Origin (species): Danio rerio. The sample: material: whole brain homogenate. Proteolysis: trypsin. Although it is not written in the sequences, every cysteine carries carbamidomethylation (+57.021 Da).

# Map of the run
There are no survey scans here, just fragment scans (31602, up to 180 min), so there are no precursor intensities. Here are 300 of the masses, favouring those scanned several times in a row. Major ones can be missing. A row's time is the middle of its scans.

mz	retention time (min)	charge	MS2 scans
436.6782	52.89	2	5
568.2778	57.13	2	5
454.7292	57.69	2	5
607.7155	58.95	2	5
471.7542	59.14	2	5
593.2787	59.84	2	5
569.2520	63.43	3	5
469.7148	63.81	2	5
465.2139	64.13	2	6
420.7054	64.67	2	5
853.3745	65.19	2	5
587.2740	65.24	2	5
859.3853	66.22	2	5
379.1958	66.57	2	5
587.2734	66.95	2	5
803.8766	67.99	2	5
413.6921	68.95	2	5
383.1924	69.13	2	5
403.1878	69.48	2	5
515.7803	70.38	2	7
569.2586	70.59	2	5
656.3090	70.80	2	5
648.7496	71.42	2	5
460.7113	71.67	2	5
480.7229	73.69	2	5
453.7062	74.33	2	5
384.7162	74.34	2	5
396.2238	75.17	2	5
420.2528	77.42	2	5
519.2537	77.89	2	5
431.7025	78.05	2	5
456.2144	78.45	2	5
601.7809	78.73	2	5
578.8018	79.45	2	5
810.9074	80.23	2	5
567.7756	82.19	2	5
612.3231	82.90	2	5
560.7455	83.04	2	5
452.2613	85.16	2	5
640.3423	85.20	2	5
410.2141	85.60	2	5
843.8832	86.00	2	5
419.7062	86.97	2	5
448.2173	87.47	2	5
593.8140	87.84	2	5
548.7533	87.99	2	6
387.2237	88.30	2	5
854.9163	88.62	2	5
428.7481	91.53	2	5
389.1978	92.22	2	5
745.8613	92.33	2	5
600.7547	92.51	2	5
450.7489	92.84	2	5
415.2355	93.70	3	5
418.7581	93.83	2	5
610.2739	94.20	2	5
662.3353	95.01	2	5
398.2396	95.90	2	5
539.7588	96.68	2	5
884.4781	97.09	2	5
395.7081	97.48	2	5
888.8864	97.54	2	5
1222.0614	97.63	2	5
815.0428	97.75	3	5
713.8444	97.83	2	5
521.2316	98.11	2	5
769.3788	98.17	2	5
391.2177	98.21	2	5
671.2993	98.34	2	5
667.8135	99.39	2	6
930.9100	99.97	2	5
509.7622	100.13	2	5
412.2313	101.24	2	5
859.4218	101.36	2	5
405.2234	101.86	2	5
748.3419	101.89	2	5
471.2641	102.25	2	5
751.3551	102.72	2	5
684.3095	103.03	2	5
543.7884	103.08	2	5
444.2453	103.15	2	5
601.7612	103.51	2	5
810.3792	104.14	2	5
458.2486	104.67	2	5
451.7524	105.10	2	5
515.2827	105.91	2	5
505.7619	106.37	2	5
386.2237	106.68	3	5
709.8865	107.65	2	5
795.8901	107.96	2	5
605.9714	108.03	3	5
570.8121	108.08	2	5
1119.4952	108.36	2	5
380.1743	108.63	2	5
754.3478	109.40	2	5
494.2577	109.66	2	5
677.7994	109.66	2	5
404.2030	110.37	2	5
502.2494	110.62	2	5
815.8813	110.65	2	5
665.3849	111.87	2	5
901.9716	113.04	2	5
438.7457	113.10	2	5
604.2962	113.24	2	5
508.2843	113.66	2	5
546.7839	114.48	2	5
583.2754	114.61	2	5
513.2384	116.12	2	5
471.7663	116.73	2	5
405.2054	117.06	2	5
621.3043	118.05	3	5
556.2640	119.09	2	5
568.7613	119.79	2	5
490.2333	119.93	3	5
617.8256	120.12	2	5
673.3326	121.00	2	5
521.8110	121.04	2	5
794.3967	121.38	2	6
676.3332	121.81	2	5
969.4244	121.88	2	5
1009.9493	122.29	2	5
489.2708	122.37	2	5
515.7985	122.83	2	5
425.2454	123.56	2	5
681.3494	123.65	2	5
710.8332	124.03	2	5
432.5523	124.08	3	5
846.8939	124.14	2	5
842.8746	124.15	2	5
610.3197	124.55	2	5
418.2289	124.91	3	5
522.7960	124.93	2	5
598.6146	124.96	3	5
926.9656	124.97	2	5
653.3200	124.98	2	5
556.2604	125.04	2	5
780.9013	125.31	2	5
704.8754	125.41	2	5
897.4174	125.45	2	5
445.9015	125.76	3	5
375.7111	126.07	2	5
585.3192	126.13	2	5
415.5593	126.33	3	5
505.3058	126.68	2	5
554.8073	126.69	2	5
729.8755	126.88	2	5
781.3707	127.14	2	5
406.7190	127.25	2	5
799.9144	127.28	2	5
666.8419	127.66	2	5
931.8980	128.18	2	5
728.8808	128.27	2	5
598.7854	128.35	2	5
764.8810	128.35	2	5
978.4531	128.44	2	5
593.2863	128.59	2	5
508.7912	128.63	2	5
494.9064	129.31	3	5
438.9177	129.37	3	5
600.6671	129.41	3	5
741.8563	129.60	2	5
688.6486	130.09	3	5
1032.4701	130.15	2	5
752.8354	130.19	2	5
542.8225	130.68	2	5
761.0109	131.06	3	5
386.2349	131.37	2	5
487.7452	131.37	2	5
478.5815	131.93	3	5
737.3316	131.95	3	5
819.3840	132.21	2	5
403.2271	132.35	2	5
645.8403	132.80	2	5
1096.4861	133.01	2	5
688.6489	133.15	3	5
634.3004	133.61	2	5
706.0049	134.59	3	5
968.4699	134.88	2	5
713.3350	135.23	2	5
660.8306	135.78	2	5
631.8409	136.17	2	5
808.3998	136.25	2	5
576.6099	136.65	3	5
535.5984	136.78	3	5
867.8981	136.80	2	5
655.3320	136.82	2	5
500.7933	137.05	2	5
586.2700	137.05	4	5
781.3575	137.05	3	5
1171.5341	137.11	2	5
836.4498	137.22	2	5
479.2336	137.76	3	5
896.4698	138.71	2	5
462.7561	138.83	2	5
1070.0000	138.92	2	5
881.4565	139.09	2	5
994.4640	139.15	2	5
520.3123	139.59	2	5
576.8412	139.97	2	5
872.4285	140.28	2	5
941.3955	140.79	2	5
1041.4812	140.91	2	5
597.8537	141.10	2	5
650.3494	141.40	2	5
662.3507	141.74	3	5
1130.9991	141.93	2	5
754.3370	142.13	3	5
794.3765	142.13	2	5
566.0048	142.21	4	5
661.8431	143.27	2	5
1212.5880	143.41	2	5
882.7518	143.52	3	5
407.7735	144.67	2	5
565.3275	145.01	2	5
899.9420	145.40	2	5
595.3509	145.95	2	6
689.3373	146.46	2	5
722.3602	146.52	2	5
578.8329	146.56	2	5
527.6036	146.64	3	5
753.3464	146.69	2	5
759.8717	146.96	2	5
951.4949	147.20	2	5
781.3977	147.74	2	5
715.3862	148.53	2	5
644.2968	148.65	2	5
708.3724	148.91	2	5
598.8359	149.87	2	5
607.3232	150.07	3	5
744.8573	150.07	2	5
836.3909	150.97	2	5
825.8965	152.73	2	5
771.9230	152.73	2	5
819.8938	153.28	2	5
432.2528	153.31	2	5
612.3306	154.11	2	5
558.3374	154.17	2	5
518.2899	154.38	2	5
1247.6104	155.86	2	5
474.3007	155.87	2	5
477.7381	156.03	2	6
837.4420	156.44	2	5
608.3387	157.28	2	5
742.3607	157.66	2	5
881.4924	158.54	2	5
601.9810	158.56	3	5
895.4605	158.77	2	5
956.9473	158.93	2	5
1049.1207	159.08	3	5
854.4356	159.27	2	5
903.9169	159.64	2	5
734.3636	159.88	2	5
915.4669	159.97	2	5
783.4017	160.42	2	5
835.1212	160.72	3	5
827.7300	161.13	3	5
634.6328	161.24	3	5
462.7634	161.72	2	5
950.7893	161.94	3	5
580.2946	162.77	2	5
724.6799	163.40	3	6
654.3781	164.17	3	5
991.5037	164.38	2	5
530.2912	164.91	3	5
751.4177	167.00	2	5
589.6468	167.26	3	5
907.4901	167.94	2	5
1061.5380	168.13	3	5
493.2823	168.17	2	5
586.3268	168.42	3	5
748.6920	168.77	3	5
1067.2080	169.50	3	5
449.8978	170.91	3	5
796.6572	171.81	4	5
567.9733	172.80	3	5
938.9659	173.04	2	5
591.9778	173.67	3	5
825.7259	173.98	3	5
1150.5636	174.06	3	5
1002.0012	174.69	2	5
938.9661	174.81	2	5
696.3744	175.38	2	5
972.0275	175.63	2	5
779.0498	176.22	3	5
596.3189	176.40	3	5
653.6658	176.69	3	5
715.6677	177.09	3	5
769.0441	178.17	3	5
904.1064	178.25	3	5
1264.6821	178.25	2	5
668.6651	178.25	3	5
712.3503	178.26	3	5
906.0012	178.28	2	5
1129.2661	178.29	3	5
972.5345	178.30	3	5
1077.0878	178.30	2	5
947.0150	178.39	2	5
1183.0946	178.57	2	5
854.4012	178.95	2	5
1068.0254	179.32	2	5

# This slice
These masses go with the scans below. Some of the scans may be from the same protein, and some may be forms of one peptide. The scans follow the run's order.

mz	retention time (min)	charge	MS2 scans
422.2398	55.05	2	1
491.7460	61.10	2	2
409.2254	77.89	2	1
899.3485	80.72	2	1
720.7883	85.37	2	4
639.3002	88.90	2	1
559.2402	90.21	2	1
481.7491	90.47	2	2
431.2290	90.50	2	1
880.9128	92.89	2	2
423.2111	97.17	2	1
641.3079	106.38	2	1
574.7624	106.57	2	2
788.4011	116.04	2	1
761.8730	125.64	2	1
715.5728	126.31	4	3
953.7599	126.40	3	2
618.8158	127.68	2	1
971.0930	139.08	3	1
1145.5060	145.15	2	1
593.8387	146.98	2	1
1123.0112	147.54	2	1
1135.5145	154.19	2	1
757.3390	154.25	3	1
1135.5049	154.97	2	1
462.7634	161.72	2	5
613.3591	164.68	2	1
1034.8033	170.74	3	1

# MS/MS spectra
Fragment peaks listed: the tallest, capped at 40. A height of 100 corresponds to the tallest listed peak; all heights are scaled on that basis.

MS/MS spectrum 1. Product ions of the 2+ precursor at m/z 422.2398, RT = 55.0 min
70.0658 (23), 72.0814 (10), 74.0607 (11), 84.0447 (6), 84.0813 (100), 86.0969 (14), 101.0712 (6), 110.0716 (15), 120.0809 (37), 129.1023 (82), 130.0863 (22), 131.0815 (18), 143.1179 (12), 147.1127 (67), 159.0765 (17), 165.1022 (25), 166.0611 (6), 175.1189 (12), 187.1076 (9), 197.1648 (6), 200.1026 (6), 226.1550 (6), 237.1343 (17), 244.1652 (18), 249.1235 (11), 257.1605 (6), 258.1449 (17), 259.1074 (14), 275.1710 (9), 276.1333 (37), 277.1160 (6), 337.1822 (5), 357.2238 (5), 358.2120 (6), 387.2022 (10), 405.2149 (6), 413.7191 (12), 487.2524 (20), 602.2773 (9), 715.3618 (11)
First choice: not identified

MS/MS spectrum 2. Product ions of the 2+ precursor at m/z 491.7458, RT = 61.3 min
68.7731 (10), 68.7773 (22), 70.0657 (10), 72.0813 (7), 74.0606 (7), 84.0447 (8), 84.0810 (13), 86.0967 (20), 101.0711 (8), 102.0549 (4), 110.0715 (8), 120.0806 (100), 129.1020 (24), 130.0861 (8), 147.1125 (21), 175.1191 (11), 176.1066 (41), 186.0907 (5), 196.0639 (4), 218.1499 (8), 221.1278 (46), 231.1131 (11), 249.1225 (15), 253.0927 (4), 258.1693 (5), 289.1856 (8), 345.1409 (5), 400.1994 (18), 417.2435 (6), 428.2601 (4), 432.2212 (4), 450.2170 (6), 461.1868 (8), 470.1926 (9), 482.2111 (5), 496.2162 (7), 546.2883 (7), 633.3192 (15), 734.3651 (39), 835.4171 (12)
First choice: FTTSEQAAK
How sure: 0.99
Fragment annotation:
74.0606 → immonium T
84.0447 → immonium E-H2O
84.0810 → immonium K-NH3
101.0711 → immonium Q
102.0549 → immonium E
120.0806 → immonium F
129.1020 → y1-H2O
130.0861 → y1-NH3
147.1125 → y1
218.1499 → y2
221.1278 → a2
231.1131 → b2-H2O
249.1225 → b2
289.1856 → y3
345.1409 → internal-SEQ
417.2435 → y4
546.2883 → y5
633.3192 → y6
734.3651 → y7
835.4171 → y8

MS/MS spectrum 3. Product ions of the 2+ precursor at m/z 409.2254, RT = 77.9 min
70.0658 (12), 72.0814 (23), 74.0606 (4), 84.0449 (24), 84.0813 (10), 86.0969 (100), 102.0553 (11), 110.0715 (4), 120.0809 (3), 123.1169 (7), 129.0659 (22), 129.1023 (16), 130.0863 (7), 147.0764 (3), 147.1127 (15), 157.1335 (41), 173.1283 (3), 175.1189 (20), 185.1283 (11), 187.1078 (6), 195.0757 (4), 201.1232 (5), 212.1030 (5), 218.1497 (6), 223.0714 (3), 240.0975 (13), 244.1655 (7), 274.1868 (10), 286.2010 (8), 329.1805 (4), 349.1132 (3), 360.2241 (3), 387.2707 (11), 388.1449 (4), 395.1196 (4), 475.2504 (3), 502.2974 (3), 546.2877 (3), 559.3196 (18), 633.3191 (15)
First choice: ALSADNVK
How sure: 0.99
Fragment annotation:
72.0814 → immonium V
84.0813 → immonium K-NH3
86.0969 → immonium L/I
129.1023 → y1-H2O
130.0863 → y1-NH3
147.1127 → y1
157.1335 → a2
173.1283 → internal-LS-CO
185.1283 → b2
201.1232 → internal-LS
244.1655 → a3
360.2241 → y3
388.1449 → internal-SADN
475.2504 → y4
546.2877 → y5
633.3191 → y6

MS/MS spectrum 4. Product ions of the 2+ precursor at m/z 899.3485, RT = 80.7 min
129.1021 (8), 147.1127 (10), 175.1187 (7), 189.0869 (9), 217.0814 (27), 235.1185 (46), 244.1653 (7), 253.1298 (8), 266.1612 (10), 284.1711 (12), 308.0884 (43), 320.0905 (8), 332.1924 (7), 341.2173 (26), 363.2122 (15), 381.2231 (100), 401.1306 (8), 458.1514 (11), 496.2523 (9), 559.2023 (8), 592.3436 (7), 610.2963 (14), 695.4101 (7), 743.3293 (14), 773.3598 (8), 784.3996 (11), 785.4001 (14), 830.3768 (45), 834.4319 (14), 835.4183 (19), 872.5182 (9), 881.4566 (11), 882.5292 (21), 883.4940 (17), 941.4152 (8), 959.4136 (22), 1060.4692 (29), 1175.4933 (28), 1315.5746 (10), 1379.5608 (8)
First choice: TDSDGM[+15.9949]DTEGYNDPHK
How sure: 0.99
Fragment annotation:
129.1021 → y1-H2O
147.1127 → y1
189.0869 → a2
217.0814 → b2
235.1185 → internal-PH
266.1612 → y2-H2O
284.1711 → y2
320.0905 → internal-DGM[+15.9949]
363.2122 → y3-H2O
381.2231 → y3
401.1306 → b4-H2O
458.1514 → b5-H2O
496.2523 → y4
559.2023 → b6-CH4SO
610.2963 → y5
773.3598 → y6
830.3768 → y7
941.4152 → y8-H2O
959.4136 → y8
1060.4692 → y9
1175.4933 → y10
1379.5608 → y12

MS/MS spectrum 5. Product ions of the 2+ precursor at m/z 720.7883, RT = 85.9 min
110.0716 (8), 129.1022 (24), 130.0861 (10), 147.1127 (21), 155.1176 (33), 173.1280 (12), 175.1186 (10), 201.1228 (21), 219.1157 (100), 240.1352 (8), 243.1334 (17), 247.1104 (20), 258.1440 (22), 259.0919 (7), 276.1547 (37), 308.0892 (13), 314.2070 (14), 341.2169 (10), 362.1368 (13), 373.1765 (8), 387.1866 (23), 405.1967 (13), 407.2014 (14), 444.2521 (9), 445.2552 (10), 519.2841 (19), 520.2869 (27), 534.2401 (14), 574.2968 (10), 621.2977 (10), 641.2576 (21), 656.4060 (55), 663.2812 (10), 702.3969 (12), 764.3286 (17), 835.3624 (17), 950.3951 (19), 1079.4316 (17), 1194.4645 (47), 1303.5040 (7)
First choice: M[+15.9949]VDEDATEEEEK
How sure: 0.99
Fragment annotation:
129.1022 → y1-H2O
130.0861 → y1-NH3
147.1127 → y1
219.1157 → a2
247.1104 → b2
258.1440 → y2-H2O
259.0919 → internal-EE
276.1547 → y2
362.1368 → b3
387.1866 → y3-H2O
405.1967 → y3
534.2401 → y4
663.2812 → y5
764.3286 → y6
835.3624 → y7
950.3951 → y8
1079.4316 → y9
1194.4645 → y10

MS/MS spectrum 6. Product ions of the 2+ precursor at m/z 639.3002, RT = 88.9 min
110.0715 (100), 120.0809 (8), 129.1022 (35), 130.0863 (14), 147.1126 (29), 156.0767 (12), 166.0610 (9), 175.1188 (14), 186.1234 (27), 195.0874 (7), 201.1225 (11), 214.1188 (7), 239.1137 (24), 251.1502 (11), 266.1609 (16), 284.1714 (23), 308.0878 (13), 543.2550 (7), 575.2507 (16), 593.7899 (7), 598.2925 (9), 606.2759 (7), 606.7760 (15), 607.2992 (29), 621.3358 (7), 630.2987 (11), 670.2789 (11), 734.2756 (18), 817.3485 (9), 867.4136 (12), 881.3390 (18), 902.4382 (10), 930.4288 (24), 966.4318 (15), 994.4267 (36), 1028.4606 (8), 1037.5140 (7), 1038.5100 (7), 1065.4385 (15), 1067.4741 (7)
First choice: M[+15.9949]ERDADFLHK
How sure: 0.90
Fragment annotation:
110.0715 → immonium H
120.0809 → immonium F
129.1022 → y1-H2O
130.0863 → y1-NH3
147.1126 → y1
266.1609 → y2-H2O
284.1714 → y2
607.2992 → precursor-CH4SO++
630.2987 → precursor-H2O++
670.2789 → b6-CH4SO
734.2756 → b6
817.3485 → b7-CH4SO
881.3390 → b7
930.4288 → b8-CH4SO
966.4318 → a8
994.4267 → b8

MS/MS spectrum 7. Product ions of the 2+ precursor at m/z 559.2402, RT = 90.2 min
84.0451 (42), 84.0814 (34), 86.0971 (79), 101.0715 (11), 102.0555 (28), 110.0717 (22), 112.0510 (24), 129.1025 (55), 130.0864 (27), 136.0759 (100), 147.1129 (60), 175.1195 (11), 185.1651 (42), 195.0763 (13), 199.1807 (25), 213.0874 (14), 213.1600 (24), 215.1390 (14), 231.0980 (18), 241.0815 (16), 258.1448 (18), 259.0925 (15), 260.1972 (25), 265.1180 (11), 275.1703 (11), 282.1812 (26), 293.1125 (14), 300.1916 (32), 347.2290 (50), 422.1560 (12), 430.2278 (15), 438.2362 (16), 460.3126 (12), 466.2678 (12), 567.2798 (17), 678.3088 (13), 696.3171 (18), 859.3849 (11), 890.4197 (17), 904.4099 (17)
First choice: EEYEEYQK
How sure: 0.99
Fragment annotation:
84.0451 → immonium E-H2O
84.0814 → immonium K-NH3
101.0715 → immonium Q
102.0555 → a1
129.1025 → y1-H2O
130.0864 → y1-NH3
136.0759 → immonium Y
147.1129 → y1
231.0980 → a2
241.0815 → b2-H2O
258.1448 → y2-NH3
259.0925 → b2
275.1703 → y2
422.1560 → b3
438.2362 → y3
567.2798 → y4
678.3088 → y5-H2O
696.3171 → y5
859.3849 → y6

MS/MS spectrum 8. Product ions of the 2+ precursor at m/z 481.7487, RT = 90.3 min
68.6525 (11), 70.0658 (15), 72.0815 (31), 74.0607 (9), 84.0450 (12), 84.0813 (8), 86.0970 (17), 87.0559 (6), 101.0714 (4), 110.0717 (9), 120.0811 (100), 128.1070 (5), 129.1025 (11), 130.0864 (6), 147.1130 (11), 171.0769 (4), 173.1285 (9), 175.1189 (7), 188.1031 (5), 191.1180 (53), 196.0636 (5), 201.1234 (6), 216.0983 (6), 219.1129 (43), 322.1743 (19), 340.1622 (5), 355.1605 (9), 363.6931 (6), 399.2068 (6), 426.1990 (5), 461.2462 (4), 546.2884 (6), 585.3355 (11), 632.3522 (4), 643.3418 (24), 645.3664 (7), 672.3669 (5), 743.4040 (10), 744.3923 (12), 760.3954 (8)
First choice: FATPEQAAK
How sure: 0.99
Fragment annotation:
70.0658 → immonium P
74.0607 → immonium T
84.0450 → immonium E-H2O
84.0813 → immonium K-NH3
101.0714 → immonium Q
120.0811 → immonium F
129.1025 → y1-H2O
130.0864 → y1-NH3
147.1130 → y1
191.1180 → a2
201.1234 → y2-NH3
219.1129 → b2
322.1743 → y6++
355.1605 → internal-PEQ
363.6931 → y7-H2O++
399.2068 → b4-H2O
426.1990 → internal-PEQA
546.2884 → y5
643.3418 → y6
744.3923 → y7

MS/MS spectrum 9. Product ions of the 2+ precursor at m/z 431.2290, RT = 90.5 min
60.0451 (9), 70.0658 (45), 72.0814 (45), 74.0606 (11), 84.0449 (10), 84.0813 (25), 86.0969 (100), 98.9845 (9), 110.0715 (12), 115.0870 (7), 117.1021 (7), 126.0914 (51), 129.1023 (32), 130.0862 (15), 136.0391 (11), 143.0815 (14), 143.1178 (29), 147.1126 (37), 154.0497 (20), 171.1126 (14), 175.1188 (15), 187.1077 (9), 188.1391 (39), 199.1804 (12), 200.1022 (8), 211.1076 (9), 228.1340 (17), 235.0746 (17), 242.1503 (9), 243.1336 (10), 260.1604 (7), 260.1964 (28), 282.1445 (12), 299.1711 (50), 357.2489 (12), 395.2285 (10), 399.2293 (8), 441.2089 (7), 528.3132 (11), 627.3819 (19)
First choice: SM[+15.9949]VGNPLK
How sure: 0.99
Fragment annotation:
60.0451 → a1
70.0658 → immonium P
72.0814 → immonium V
84.0813 → immonium K-NH3
86.0969 → immonium L/I
129.1023 → y1-H2O
130.0862 → y1-NH3
147.1126 → y1
235.0746 → b2
260.1964 → y2
357.2489 → y3
399.2293 → precursor-CH4SO++
441.2089 → b5-CH4SO
528.3132 → y5
627.3819 → y6

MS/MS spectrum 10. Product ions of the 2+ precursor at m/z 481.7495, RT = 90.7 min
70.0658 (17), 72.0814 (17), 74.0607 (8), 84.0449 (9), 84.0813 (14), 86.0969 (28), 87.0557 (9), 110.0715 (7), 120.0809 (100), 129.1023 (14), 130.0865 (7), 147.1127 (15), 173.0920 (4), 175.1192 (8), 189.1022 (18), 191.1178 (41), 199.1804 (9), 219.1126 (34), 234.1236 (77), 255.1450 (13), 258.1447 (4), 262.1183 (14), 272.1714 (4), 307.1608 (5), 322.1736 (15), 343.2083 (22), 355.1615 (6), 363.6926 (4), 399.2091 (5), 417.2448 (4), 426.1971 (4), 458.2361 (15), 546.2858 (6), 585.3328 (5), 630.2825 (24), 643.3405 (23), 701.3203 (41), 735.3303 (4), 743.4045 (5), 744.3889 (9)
The same precursor as scan 8 and at about the same time. Shared peaks include that scan's b2, y1, y5, y6, y6++ and y7.
First choice: FATPEQAAK
How sure: 0.99
Fragment annotation:
70.0658 → immonium P
74.0607 → immonium T
84.0449 → immonium E-H2O
84.0813 → immonium K-NH3
120.0809 → immonium F
129.1023 → y1-H2O
130.0865 → y1-NH3
147.1127 → y1
173.0920 → internal-AT
191.1178 → a2
219.1126 → b2
322.1736 → y6++
355.1615 → internal-PEQ
363.6926 → y7-H2O++
417.2448 → y4
426.1971 → internal-PEQA
546.2858 → y5
643.3405 → y6
744.3889 → y7

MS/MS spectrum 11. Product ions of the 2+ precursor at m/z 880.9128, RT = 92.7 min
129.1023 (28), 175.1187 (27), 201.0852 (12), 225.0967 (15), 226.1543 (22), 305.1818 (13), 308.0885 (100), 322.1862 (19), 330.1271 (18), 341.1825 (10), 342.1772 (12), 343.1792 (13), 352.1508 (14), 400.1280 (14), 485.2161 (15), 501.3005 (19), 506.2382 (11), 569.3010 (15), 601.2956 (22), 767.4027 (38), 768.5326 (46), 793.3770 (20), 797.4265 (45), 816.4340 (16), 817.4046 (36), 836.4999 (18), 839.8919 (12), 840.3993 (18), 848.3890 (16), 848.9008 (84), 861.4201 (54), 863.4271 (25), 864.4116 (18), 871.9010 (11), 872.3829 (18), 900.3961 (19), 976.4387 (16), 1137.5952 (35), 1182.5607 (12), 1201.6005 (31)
First choice: AEEETPKDPAAAAGM[+15.9949]TR
How sure: 0.90
Fragment annotation:
175.1187 → y1
201.0852 → b2
330.1271 → b3
341.1825 → internal-PKD
569.3010 → y12-CH4SO++
601.2956 → y12++
797.4265 → y9-CH4SO
848.9008 → precursor-CH4SO++
861.4201 → y9
871.9010 → precursor-H2O++
872.3829 → precursor-NH3++
900.3961 → b8
976.4387 → y10
1137.5952 → y12-CH4SO
1201.6005 → y12

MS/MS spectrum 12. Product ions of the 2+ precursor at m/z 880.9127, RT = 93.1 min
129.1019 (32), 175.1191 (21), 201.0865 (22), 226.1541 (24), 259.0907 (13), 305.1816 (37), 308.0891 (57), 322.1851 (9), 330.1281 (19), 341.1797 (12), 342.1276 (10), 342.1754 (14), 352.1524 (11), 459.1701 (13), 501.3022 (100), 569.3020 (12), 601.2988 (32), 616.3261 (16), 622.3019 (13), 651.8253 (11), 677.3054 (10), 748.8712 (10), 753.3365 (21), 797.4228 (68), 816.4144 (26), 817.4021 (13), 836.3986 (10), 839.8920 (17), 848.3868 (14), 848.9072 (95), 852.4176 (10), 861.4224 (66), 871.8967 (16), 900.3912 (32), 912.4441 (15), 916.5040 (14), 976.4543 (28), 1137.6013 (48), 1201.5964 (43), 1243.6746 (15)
Same precursor as scan 11 and at about the same time. The peaks in common include that scan's b2, b3, b8, y1, y9, y10, y12 and y12++.
First choice: AEEETPKDPAAAAGM[+15.9949]TR
How sure: 0.99
Fragment annotation:
175.1191 → y1
201.0865 → b2
330.1281 → b3
341.1797 → internal-PKD
459.1701 → b4
569.3020 → y12-CH4SO++
601.2988 → y12++
622.3019 → y6
651.8253 → y13++
797.4228 → y9-CH4SO
848.9072 → precursor-CH4SO++
861.4224 → y9
871.8967 → precursor-H2O++
900.3912 → b8
976.4543 → y10
1137.6013 → y12-CH4SO
1201.5964 → y12

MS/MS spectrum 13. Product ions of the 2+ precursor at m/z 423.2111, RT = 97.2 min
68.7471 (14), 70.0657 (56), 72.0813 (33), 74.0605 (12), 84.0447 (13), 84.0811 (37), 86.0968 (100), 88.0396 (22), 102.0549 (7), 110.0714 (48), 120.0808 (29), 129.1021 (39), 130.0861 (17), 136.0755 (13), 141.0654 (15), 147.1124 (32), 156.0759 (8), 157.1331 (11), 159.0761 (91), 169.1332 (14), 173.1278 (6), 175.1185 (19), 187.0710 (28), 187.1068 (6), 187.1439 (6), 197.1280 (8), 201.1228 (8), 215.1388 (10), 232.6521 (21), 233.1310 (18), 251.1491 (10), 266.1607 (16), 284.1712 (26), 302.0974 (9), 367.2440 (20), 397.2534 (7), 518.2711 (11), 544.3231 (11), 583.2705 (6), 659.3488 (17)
Against scan 6, this peptide measures about 432.18 Da lighter. Shared peaks include scan 6's y1 and y2. Shifted by that mass: scan 6's b6 to 302.0974 (b3 here).
First choice: DADFLHK
How sure: 0.99
Fragment annotation:
84.0811 → immonium K-NH3
86.0968 → immonium L/I
88.0396 → a1
110.0714 → immonium H
120.0808 → immonium F
129.1021 → y1-H2O
130.0861 → y1-NH3
147.1124 → y1
159.0761 → a2
187.0710 → b2
251.1491 → internal-LH
266.1607 → y2-H2O
284.1712 → y2
302.0974 → b3
397.2534 → y3
544.3231 → y4
659.3488 → y5

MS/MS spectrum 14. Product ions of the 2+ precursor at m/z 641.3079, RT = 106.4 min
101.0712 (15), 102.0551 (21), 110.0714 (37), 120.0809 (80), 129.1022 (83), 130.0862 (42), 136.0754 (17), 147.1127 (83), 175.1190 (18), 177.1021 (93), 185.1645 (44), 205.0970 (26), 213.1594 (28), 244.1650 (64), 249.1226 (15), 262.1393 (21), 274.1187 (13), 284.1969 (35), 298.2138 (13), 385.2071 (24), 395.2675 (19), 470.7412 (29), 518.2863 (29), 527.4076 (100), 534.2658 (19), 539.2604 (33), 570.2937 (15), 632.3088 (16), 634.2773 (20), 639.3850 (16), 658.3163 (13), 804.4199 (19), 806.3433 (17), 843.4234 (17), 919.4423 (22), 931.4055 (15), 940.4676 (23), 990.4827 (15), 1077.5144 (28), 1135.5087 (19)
First choice: GFSADGRDLTDK
How sure: 0.99
Fragment annotation:
120.0809 → immonium F
129.1022 → y1-H2O
130.0862 → y1-NH3
147.1127 → y1
177.1021 → a2
205.0970 → b2
262.1393 → y2
274.1187 → b3-H2O
539.2604 → y10++
804.4199 → y7
806.3433 → b8
990.4827 → y9
1077.5144 → y10
1135.5087 → b11

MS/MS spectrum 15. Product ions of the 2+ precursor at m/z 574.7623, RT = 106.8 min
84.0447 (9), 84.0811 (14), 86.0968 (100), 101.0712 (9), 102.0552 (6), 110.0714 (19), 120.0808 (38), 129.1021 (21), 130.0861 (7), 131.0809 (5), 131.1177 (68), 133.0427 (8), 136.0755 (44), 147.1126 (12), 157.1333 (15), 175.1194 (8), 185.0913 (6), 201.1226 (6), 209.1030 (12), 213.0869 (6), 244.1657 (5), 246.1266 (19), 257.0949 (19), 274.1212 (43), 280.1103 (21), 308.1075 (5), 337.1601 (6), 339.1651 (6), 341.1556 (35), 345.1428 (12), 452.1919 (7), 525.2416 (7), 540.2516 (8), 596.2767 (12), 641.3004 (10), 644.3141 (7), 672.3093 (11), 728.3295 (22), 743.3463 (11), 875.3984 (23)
First choice: LCFSTAQHAN
How sure: 0.99
Fragment annotation:
84.0447 → immonium Q-NH3
86.0968 → immonium L/I
101.0712 → immonium Q
110.0714 → immonium H
120.0808 → immonium F
133.0427 → immonium C(cam)
209.1030 → internal-HA
246.1266 → a2
274.1212 → b2
280.1103 → internal-CF-CO
308.1075 → internal-CF
337.1601 → internal-AQH
341.1556 → y3
452.1919 → y4-NH3
540.2516 → y5
641.3004 → y6
728.3295 → y7
875.3984 → y8

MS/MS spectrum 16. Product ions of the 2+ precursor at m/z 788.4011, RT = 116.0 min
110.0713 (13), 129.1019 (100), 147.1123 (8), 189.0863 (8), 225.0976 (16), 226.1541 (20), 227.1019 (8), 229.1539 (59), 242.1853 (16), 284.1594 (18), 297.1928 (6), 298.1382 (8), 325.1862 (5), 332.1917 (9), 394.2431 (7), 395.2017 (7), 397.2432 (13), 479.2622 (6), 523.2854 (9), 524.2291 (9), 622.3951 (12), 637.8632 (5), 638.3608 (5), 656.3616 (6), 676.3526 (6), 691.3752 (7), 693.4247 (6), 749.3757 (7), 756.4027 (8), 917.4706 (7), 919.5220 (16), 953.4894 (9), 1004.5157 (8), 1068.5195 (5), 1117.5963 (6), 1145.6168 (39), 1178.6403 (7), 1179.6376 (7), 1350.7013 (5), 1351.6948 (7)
First choice: AVSHLNNTM[+15.9949]LFGQK
How sure: 0.90
Fragment annotation:
110.0713 → immonium H
129.1019 → y1-H2O
147.1123 → y1
332.1917 → y3
395.2017 → b4
479.2622 → y4
756.4027 → precursor-CH4SO++
1004.5157 → y9-CH4SO
1068.5195 → y9
1117.5963 → y10-CH4SO

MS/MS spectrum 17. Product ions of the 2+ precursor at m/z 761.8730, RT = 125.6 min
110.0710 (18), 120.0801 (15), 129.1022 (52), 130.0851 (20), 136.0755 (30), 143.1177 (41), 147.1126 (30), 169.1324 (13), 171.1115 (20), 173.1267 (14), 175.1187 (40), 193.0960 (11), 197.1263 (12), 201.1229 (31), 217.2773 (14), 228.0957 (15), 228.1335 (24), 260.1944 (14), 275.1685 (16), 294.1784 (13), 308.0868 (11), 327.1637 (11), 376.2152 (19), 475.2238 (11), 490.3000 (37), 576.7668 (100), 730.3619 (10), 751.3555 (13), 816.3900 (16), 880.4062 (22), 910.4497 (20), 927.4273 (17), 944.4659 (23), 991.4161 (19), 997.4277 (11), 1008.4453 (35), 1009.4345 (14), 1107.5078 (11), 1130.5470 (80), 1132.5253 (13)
First choice: GLGSTVQEM[+15.9949]DLTGAK
How sure: 0.99
Fragment annotation:
129.1022 → y1-H2O
130.0851 → y1-NH3
143.1177 → a2
147.1126 → y1
171.1115 → b2
201.1229 → y2-NH3
228.1335 → b3
275.1685 → y3
376.2152 → y4
751.3555 → y7
880.4062 → y8
944.4659 → y9-CH4SO
991.4161 → y9-NH3
1008.4453 → y9
1107.5078 → y10

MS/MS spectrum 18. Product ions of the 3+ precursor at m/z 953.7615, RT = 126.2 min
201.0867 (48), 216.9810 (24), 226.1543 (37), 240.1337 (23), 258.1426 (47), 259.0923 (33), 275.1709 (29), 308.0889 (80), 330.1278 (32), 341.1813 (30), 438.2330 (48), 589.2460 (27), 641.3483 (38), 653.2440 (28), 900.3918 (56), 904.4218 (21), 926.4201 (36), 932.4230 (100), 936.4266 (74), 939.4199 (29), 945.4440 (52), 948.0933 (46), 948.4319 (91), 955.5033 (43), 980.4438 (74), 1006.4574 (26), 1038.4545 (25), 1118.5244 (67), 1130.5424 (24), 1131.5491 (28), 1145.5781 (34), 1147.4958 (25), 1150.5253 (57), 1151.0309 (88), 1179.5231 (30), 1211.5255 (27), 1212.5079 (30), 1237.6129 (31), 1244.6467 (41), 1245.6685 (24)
Relative to scan 11, the neutral mass is about 1098.45 Da heavier. Recurring here: scan 11's b2, b3 and b8. Shifted by that mass, divided by the ion's charge: scan 11's y12++ to 1150.5253 (y20++ here).
First choice: AEEETPKDPAAAAGM[+15.9949]TREEYEEYQK
How sure: 0.90
Fragment annotation:
201.0867 → b2
240.1337 → internal-PAA
258.1426 → y2-NH3
275.1709 → y2
330.1278 → b3
341.1813 → internal-PKD
438.2330 → y3
900.3918 → b8
932.4230 → precursor-CH4SO+++
936.4266 → b18++
948.0933 → precursor-NH3+++
948.4319 → precursor-NH3+++ isotope
980.4438 → y17++
1118.5244 → y20-CH4SO++
1150.5253 → y20++
1151.0309 → y20++ isotope
1211.5255 → b22++

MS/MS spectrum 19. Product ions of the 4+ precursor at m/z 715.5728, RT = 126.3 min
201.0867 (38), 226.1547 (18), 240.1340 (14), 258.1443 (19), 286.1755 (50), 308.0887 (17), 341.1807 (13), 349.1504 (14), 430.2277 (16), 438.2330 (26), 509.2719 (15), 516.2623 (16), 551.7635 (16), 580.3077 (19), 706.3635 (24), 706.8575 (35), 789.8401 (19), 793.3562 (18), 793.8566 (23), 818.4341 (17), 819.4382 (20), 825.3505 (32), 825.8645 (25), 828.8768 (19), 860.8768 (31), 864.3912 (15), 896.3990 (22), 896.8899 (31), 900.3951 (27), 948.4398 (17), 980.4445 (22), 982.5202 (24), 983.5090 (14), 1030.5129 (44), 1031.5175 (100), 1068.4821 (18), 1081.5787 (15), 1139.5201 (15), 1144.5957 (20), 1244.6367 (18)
The same neutral mass as scan 18, at another charge and at about the same time. Shared peaks include that scan's b2, b8, y3 and y17++.
First choice: AEEETPKDPAAAAGM[+15.9949]TREEYEEYQK
How sure: 0.90
Fragment annotation:
201.0867 → b2
240.1340 → internal-PAA
258.1443 → y2-NH3
341.1807 → internal-PKD
438.2330 → y3
509.2719 → internal-PKDPA
580.3077 → internal-PKDPAA
789.8401 → y12++
793.3562 → y13-CH4SO++
793.8566 → b16++
825.3505 → y13++
828.8768 → y14-CH4SO++
860.8768 → y14++
864.3912 → y15-CH4SO++
896.3990 → y15++
900.3951 → b8
948.4398 → y17-CH4SO++
980.4445 → y17++
1068.4821 → b10
1139.5201 → b11

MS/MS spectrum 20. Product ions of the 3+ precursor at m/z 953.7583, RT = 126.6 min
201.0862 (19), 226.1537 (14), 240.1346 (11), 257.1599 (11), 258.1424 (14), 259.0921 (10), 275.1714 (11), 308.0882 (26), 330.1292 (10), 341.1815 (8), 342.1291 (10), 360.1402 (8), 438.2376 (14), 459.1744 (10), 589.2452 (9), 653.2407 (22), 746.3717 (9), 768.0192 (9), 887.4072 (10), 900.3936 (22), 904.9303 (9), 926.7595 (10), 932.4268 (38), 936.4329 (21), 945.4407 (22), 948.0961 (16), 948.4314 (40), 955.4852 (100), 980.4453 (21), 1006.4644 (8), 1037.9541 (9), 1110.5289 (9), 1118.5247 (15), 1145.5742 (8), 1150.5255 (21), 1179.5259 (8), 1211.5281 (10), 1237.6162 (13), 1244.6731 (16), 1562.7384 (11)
The same neutral mass as scan 19, in a different charge state and at about the same time. The peaks in common include scan 19's b2, b8, y3 and y17++.
First choice: AEEETPKDPAAAAGM[+15.9949]TREEYEEYQK
How sure: 0.90
Fragment annotation:
201.0862 → b2
240.1346 → internal-PAA
257.1599 → y2-H2O
258.1424 → y2-NH3
275.1714 → y2
330.1292 → b3
341.1815 → internal-PKD
342.1291 → internal-EET-H2O
360.1402 → internal-EET
438.2376 → y3
459.1744 → b4
887.4072 → y15-H2O++
900.3936 → b8
932.4268 → precursor-CH4SO+++
936.4329 → b18++
948.0961 → precursor-NH3+++
948.4314 → precursor-NH3+++ isotope
980.4453 → y17++
1037.9541 → y18++
1118.5247 → y20-CH4SO++
1150.5255 → y20++
1211.5281 → b22++

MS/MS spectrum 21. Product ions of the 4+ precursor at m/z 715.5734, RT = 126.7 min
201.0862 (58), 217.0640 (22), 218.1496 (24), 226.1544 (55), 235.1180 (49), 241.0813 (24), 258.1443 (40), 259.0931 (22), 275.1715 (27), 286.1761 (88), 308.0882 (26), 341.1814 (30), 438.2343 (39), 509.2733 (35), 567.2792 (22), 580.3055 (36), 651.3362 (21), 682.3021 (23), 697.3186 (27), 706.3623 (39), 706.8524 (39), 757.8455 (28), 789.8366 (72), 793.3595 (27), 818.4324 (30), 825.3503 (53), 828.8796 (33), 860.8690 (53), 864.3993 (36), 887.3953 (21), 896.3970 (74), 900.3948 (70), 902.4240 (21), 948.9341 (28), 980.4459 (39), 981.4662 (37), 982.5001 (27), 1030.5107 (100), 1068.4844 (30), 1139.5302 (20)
The same neutral mass as scan 18, in a different charge state and at about the same time. Shared peaks include that scan's b2, b8, y2, y3 and y17++.
First choice: AEEETPKDPAAAAGM[+15.9949]TREEYEEYQK
How sure: 0.90
Fragment annotation:
201.0862 → b2
226.1544 → internal-PK
241.0813 → internal-EE-H2O
258.1443 → y2-NH3
259.0931 → internal-EE
275.1715 → y2
341.1814 → internal-PKD
438.2343 → y3
509.2733 → internal-PKDPA
567.2792 → y4
580.3055 → internal-PKDPAA
757.8455 → y12-CH4SO++
789.8366 → y12++
793.3595 → y13-CH4SO++
825.3503 → y13++
828.8796 → y14-CH4SO++
860.8690 → y14++
864.3993 → y15-CH4SO++
887.3953 → y15-H2O++
896.3970 → y15++
900.3948 → b8
980.4459 → y17++
1068.4844 → b10
1139.5302 → b11

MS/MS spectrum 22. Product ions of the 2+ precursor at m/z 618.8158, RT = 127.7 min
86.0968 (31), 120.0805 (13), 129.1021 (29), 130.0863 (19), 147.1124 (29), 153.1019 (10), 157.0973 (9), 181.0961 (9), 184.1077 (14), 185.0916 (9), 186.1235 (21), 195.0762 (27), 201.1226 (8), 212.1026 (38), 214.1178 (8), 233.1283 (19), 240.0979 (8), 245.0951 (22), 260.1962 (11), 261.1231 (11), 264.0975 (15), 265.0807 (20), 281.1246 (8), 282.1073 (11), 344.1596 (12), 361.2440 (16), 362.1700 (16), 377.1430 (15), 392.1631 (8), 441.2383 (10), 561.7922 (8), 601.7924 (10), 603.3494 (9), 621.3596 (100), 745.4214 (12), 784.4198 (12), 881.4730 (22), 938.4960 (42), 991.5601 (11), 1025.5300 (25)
First choice: NPSGPYPYTLK
How sure: 0.99
Fragment annotation:
86.0968 → immonium L/I
129.1021 → y1-H2O
130.0863 → y1-NH3
147.1124 → y1
157.0973 → internal-PS-CO
184.1077 → a2
185.0916 → internal-PS
195.0762 → b2-NH3
212.1026 → b2
233.1283 → internal-PY-CO
260.1962 → y2
261.1231 → internal-PY
281.1246 → b3-H2O
282.1073 → b3-NH3
344.1596 → internal-PYT-H2O
361.2440 → y3
362.1700 → internal-PYT
441.2383 → y7++
561.7922 → y10++
603.3494 → y5-H2O
621.3596 → y5
784.4198 → y6
881.4730 → y7
938.4960 → y8
1025.5300 → y9

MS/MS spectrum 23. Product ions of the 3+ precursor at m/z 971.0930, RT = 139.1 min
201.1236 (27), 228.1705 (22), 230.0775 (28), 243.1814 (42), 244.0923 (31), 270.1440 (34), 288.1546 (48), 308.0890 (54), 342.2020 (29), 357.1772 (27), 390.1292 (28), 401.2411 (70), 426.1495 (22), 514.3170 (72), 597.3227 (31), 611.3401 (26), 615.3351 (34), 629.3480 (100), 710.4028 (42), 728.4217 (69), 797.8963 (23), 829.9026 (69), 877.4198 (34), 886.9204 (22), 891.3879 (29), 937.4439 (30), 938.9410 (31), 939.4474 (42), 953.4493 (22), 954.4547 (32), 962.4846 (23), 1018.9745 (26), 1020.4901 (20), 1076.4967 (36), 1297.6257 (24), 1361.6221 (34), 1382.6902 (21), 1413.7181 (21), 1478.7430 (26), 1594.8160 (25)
First choice: NDQDTWDYTNPSLGTQDM[+15.9949]NANPNKR
How sure: 0.90
Fragment annotation:
230.0775 → b2
514.3170 → y4
797.8963 → y15-CH4SO++
829.9026 → y15++
886.9204 → y16++
937.4439 → y17++
1018.9745 → y18++
1076.4967 → y19++
1297.6257 → y12-CH4SO
1361.6221 → y12

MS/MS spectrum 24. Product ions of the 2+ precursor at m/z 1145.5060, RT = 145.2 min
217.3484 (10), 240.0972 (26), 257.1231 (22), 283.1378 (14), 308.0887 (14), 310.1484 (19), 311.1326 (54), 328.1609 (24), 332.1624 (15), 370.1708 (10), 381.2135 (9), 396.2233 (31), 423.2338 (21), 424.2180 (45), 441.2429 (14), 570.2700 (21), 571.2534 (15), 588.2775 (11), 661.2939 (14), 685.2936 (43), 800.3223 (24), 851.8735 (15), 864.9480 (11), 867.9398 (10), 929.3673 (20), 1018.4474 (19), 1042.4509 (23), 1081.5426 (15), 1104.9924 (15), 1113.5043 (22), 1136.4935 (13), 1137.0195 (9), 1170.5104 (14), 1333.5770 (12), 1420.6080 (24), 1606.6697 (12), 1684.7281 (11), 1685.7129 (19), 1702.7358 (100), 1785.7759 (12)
First choice: QQAIM[+15.9949]PGQSYQLEDGSCSFK
How sure: 0.99
Fragment annotation:
240.0972 → b2-NH3
257.1231 → b2
283.1378 → internal-PGQ
310.1484 → b3-H2O
311.1326 → b3-NH3
328.1609 → b3
332.1624 → internal-AIM[+15.9949]
370.1708 → internal-PGQS
381.2135 → y3
423.2338 → b4-H2O
424.2180 → b4-NH3
441.2429 → b4
570.2700 → b5-H2O
571.2534 → b5-NH3
588.2775 → b5
661.2939 → internal-PGQSYQ
685.2936 → y6
800.3223 → y7
851.8735 → y15++
929.3673 → y8
1042.4509 → y9
1113.5043 → precursor-CH4SO++
1136.4935 → precursor-H2O++
1170.5104 → y10
1333.5770 → y11
1420.6080 → y12
1684.7281 → y15-H2O
1685.7129 → y15-NH3
1702.7358 → y15
1785.7759 → y16-CH4SO

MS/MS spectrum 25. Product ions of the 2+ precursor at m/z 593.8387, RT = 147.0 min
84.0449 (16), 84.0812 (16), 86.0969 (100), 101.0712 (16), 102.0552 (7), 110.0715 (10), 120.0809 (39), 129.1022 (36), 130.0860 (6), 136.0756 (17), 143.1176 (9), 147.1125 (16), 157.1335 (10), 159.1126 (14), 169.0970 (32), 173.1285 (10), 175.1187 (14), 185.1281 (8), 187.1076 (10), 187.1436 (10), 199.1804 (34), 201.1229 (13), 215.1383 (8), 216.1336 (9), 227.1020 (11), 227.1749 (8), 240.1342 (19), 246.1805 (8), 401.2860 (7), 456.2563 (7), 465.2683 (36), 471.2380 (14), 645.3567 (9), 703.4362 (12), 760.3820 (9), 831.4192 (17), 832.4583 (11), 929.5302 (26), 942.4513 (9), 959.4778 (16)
First choice: VSAPESGLLSKV
How sure: 0.90
Fragment annotation:
84.0449 → immonium E-H2O
84.0812 → immonium K-NH3
86.0969 → immonium L/I
102.0552 → immonium E
159.1126 → a2
169.0970 → b2-H2O
187.1076 → b2
240.1342 → b3-H2O
246.1805 → y2
465.2683 → y9++
703.4362 → y7
929.5302 → y9
Probably co-isolated: LIQADEDLLR/2 at m/z 593.33, with y1 175.1187, b2 227.1749, y3 401.2860, y5 645.3567, y6 760.3820, y7 831.4192, y8 959.4778

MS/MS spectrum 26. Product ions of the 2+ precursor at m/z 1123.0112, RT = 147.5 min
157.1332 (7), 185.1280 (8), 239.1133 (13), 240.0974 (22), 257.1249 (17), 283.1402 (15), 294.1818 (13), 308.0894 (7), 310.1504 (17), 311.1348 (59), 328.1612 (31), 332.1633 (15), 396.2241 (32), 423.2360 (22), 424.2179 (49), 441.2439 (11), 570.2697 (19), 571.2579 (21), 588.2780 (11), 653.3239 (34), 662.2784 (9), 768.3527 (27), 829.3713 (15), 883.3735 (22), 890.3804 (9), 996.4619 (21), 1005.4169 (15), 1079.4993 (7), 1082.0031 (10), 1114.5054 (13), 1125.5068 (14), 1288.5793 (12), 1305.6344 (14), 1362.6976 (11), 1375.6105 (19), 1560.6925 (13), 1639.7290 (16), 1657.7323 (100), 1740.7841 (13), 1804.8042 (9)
First choice: QQAIM[+15.9949]PGQSYELDDGTNSFK
How sure: 0.99
Fragment annotation:
157.1332 → internal-AI-CO
185.1280 → internal-AI
239.1133 → b2-H2O
240.0974 → b2-NH3
257.1249 → b2
283.1402 → internal-PGQ
294.1818 → y2
310.1504 → b3-H2O
311.1348 → b3-NH3
328.1612 → b3
332.1633 → internal-AIM[+15.9949]
423.2360 → b4-H2O
424.2179 → b4-NH3
441.2439 → b4
570.2697 → b5-H2O
571.2579 → b5-NH3
588.2780 → b5
653.3239 → y6
662.2784 → internal-PGQSYE
768.3527 → y7
829.3713 → y15++
883.3735 → y8
996.4619 → y9
1114.5054 → precursor-NH3++
1125.5068 → y10
1288.5793 → y11
1375.6105 → y12
1560.6925 → y14
1639.7290 → y15-H2O
1657.7323 → y15

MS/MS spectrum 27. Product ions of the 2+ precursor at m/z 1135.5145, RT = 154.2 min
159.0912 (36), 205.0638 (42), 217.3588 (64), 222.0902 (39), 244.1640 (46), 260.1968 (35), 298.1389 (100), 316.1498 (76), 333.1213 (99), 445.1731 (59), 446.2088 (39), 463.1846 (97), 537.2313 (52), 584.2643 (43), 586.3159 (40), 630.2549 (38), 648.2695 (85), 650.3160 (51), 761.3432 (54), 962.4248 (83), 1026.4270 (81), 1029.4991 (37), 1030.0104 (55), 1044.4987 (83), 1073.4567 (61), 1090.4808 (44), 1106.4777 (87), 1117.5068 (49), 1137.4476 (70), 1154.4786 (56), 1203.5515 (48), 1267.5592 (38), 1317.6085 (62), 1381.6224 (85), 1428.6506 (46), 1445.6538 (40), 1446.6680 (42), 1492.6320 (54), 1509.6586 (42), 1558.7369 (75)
First choice: DSIM[+15.9949]GQIQNLQNMDM[+31.9898]DQIK
How sure: 0.60
Not ruled out: DSIM[+15.9949]GQIQNLQNM[+31.9898]DMDQIK (0.30)
Fragment annotation under the best match:
205.0638 → internal-M[+15.9949]G
260.1968 → y2
298.1389 → b3-H2O
316.1498 → b3
333.1213 → internal-M[+15.9949]GQ
445.1731 → b4-H2O
446.2088 → internal-IM[+15.9949]GQ
463.1846 → b4
584.2643 → b6-CH4SO
630.2549 → b6-H2O
648.2695 → b6
761.3432 → b7
1026.4270 → y8
1137.4476 → y9-NH3
1154.4786 → y9
1267.5592 → y10
1381.6224 → y11
1492.6320 → y12-NH3
1509.6586 → y12

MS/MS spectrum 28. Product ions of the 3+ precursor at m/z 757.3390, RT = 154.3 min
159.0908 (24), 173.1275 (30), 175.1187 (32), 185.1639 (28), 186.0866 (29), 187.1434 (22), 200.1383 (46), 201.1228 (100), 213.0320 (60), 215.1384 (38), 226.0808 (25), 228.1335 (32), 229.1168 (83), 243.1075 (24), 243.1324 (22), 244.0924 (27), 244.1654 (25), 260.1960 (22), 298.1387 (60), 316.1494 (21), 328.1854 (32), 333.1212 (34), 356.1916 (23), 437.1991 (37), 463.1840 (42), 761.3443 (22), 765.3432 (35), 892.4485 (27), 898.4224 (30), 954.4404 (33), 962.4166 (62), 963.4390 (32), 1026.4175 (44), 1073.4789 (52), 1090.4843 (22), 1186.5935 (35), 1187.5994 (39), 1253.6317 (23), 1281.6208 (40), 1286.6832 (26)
First choice: DSIM[+15.9949]GQIQNLQNMDM[+31.9898]DQIK
How sure: 0.20
Not ruled out: DSIM[+15.9949]GQIQNLQNM[+31.9898]DMDQIK (0.15); something unlisted (0.65)
Fragment annotation under the best match:
260.1960 → y2
298.1387 → b3-H2O
316.1494 → b3
463.1840 → b4
761.3443 → b7
1026.4175 → y8

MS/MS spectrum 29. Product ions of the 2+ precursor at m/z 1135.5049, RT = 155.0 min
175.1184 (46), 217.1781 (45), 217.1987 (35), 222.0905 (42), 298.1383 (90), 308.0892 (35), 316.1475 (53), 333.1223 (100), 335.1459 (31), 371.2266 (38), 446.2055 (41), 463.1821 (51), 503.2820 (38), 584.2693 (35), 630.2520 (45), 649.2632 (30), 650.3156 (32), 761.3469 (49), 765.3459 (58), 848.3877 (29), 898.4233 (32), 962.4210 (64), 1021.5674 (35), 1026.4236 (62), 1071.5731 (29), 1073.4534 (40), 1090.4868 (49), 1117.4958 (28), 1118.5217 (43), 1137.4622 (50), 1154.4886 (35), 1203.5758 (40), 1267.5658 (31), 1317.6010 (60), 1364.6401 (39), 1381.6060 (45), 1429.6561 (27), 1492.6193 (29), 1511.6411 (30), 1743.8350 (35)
First choice: DSIM[+15.9949]GQIQNLQNM[+31.9898]DMDQIK
How sure: 0.25
Not ruled out: DSIM[+15.9949]GQIQNLQNMDM[+31.9898]DQIK (0.15); something unlisted (0.60)
Fragment annotation under the best match:
298.1383 → b3-H2O
316.1475 → b3
333.1223 → internal-M[+15.9949]GQ
371.2266 → y3-NH3
446.2055 → internal-IM[+15.9949]GQ
463.1821 → b4
503.2820 → y4
584.2693 → b6-CH4SO
630.2520 → b6-H2O
761.3469 → b7
1026.4236 → y8
1137.4622 → y9-NH3
1154.4886 → y9
1267.5658 → y10
1381.6060 → y11
1492.6193 → y12-NH3

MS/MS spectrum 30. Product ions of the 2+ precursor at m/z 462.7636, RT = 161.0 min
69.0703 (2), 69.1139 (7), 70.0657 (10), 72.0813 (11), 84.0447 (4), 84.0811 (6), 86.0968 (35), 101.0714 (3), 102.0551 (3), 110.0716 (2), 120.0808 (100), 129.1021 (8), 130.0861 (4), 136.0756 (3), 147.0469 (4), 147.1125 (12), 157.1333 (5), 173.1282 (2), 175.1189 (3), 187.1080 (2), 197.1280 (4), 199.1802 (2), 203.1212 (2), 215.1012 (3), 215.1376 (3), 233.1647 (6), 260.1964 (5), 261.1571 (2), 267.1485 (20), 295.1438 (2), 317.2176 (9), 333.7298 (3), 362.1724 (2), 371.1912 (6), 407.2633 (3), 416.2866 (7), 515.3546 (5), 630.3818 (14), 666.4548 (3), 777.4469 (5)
First choice: FFDVVGLK
How sure: 0.99
Fragment annotation:
72.0813 → immonium V
84.0811 → immonium K-NH3
86.0968 → immonium L/I
120.0808 → immonium F
129.1021 → y1-H2O
130.0861 → y1-NH3
147.1125 → y1
187.1080 → internal-DV-CO
215.1012 → internal-DV
260.1964 → y2
267.1485 → a2
295.1438 → b2
317.2176 → y3
362.1724 → internal-FDV
371.1912 → internal-DVVG
416.2866 → y4
515.3546 → y5
630.3818 → y6
777.4469 → y7

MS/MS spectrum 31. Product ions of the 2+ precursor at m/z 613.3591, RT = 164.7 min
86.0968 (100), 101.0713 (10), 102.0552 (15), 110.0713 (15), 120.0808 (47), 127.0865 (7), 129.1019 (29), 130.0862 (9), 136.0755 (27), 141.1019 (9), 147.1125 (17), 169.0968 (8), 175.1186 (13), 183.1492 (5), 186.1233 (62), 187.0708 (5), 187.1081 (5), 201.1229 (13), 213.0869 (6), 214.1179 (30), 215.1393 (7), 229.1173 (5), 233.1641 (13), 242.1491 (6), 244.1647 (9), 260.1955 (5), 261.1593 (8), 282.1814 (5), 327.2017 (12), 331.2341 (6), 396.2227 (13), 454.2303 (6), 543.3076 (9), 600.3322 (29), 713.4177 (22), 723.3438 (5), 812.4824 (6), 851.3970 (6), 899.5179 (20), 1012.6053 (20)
First choice: NVLSVLGPDALK
How sure: 0.99
Fragment annotation:
86.0968 → immonium L/I
129.1019 → y1-H2O
130.0862 → y1-NH3
147.1125 → y1
169.0968 → internal-SV-H2O
186.1233 → a2
187.0708 → internal-DA
187.1081 → internal-SV
201.1229 → internal-LS
213.0869 → internal-PD
214.1179 → b2
260.1955 → y2
327.2017 → b3
331.2341 → y3
396.2227 → b4-H2O
543.3076 → y5
600.3322 → y6
713.4177 → y7
812.4824 → y8
899.5179 → y9
1012.6053 → y10

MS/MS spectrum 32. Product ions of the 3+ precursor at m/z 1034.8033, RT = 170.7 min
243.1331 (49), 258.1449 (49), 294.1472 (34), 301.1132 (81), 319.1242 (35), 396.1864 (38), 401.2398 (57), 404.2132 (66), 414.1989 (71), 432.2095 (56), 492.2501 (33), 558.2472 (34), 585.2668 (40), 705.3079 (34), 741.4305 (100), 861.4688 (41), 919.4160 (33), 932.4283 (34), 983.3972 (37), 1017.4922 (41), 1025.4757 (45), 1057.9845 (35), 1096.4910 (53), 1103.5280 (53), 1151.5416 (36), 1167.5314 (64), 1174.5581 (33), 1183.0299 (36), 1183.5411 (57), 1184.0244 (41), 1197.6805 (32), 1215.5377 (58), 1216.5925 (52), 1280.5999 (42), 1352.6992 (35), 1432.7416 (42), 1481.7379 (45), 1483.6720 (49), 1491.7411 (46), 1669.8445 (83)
First choice: SSSGLLEWESVNDAM[+15.9949]EALALMNHYQM[+31.9898]K
How sure: 0.30
Not ruled out: SSSGLLEWESVNDAM[+15.9949]EALALM[+31.9898]NHYQMK (0.05); something unlisted (0.65)
Fragment annotation under the best match:
258.1449 → internal-SGL
301.1132 → b4-H2O
319.1242 → b4
404.2132 → a5
414.1989 → b5-H2O
432.2095 → b5
983.3972 → y7
1096.4910 → y8
1167.5314 → y9
1280.5999 → y10

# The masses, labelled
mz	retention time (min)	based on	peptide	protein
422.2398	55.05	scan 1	unknown	-
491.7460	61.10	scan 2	FTTSEQAAK	hnrnpl
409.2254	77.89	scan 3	ALSADNVK	pvalb7
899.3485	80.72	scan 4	TDSDGM[+15.9949]DTEGYNDPHK	hnrnpl
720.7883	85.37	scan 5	M[+15.9949]VDEDATEEEEK	cplx4a
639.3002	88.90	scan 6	M[+15.9949]ERDADFLHK	cplx4a
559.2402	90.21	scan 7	EEYEEYQK	cplx4a
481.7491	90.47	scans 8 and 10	FATPEQAAK	a variant or close relative of hnrnpl
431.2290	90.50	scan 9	SM[+15.9949]VGNPLK	cplx4a
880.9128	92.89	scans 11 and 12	AEEETPKDPAAAAGM[+15.9949]TR	cplx4a
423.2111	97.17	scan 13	DADFLHK	cplx4a
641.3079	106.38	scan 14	GFSADGRDLTDK	pvalb7
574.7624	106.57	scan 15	LCFSTAQHAN	hnrnpl
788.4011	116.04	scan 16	AVSHLNNTM[+15.9949]LFGQK	hnrnpl
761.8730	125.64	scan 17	GLGSTVQEM[+15.9949]DLTGAK	isoc1
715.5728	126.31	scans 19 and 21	AEEETPKDPAAAAGM[+15.9949]TREEYEEYQK	cplx4a
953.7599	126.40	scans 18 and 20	AEEETPKDPAAAAGM[+15.9949]TREEYEEYQK	cplx4a
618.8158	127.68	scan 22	NPSGPYPYTLK	hnrnpl
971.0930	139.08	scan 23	NDQDTWDYTNPSLGTQDM[+15.9949]NANPNKR	a variant or close relative of hnrnpl
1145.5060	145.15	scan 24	QQAIM[+15.9949]PGQSYQLEDGSCSFK	hnrnpl
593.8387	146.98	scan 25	VSAPESGLLSKV	isoc1
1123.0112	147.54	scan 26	QQAIM[+15.9949]PGQSYELDDGTNSFK	a variant or close relative of hnrnpl
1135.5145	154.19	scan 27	DSIM[+15.9949]GQIQNLQNMDM[+31.9898]DQIK (site uncertain)	cplx4a
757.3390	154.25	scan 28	DSIM[+15.9949]GQIQNLQNMDM[+31.9898]DQIK (only a guess)	cplx4a, if the peptide is right
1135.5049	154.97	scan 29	DSIM[+15.9949]GQIQNLQNM[+31.9898]DMDQIK (only a guess)	cplx4a, if the peptide is right
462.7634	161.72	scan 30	FFDVVGLK	pvalb7
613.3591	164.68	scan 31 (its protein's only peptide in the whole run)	NVLSVLGPDALK	prpf4 (rests on one peptide)
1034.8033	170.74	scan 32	SSSGLLEWESVNDAM[+15.9949]EALALMNHYQM[+31.9898]K (only a guess)	hnrnpl, if the peptide is right

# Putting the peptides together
- Scans 2, 4, 8, 10, 15, 16, 22, 23, 24 and 26: 9 peptides of Heterogeneous nuclear ribonucleoprotein L (hnrnpl, Q7ZW09) or of its close relatives. Scan 32 may belong here too.
- Scans 3, 14 and 30: 3 peptides of Parvalbumin-7 (pvalb7, Q804W2). These scans cover residues 30-45 and 70-81 of its 109 residues.
- Scans 5, 6, 7, 9, 11, 12, 13, 18, 19, 20, 21 and 27: 8 peptides of Complexin-4a (cplx4a, Q08BK6). These scans cover residues 7-14, 25-49, 56-65 and 108-138 of its 159 residues. Scans 28 and 29 may belong here too.
- Scans 17 and 25: 2 peptides of Isochorismatase domain-containing protein 1 (isoc1, Q08C33). These scans cover residues 148-162 and 272-283 of its 283 residues.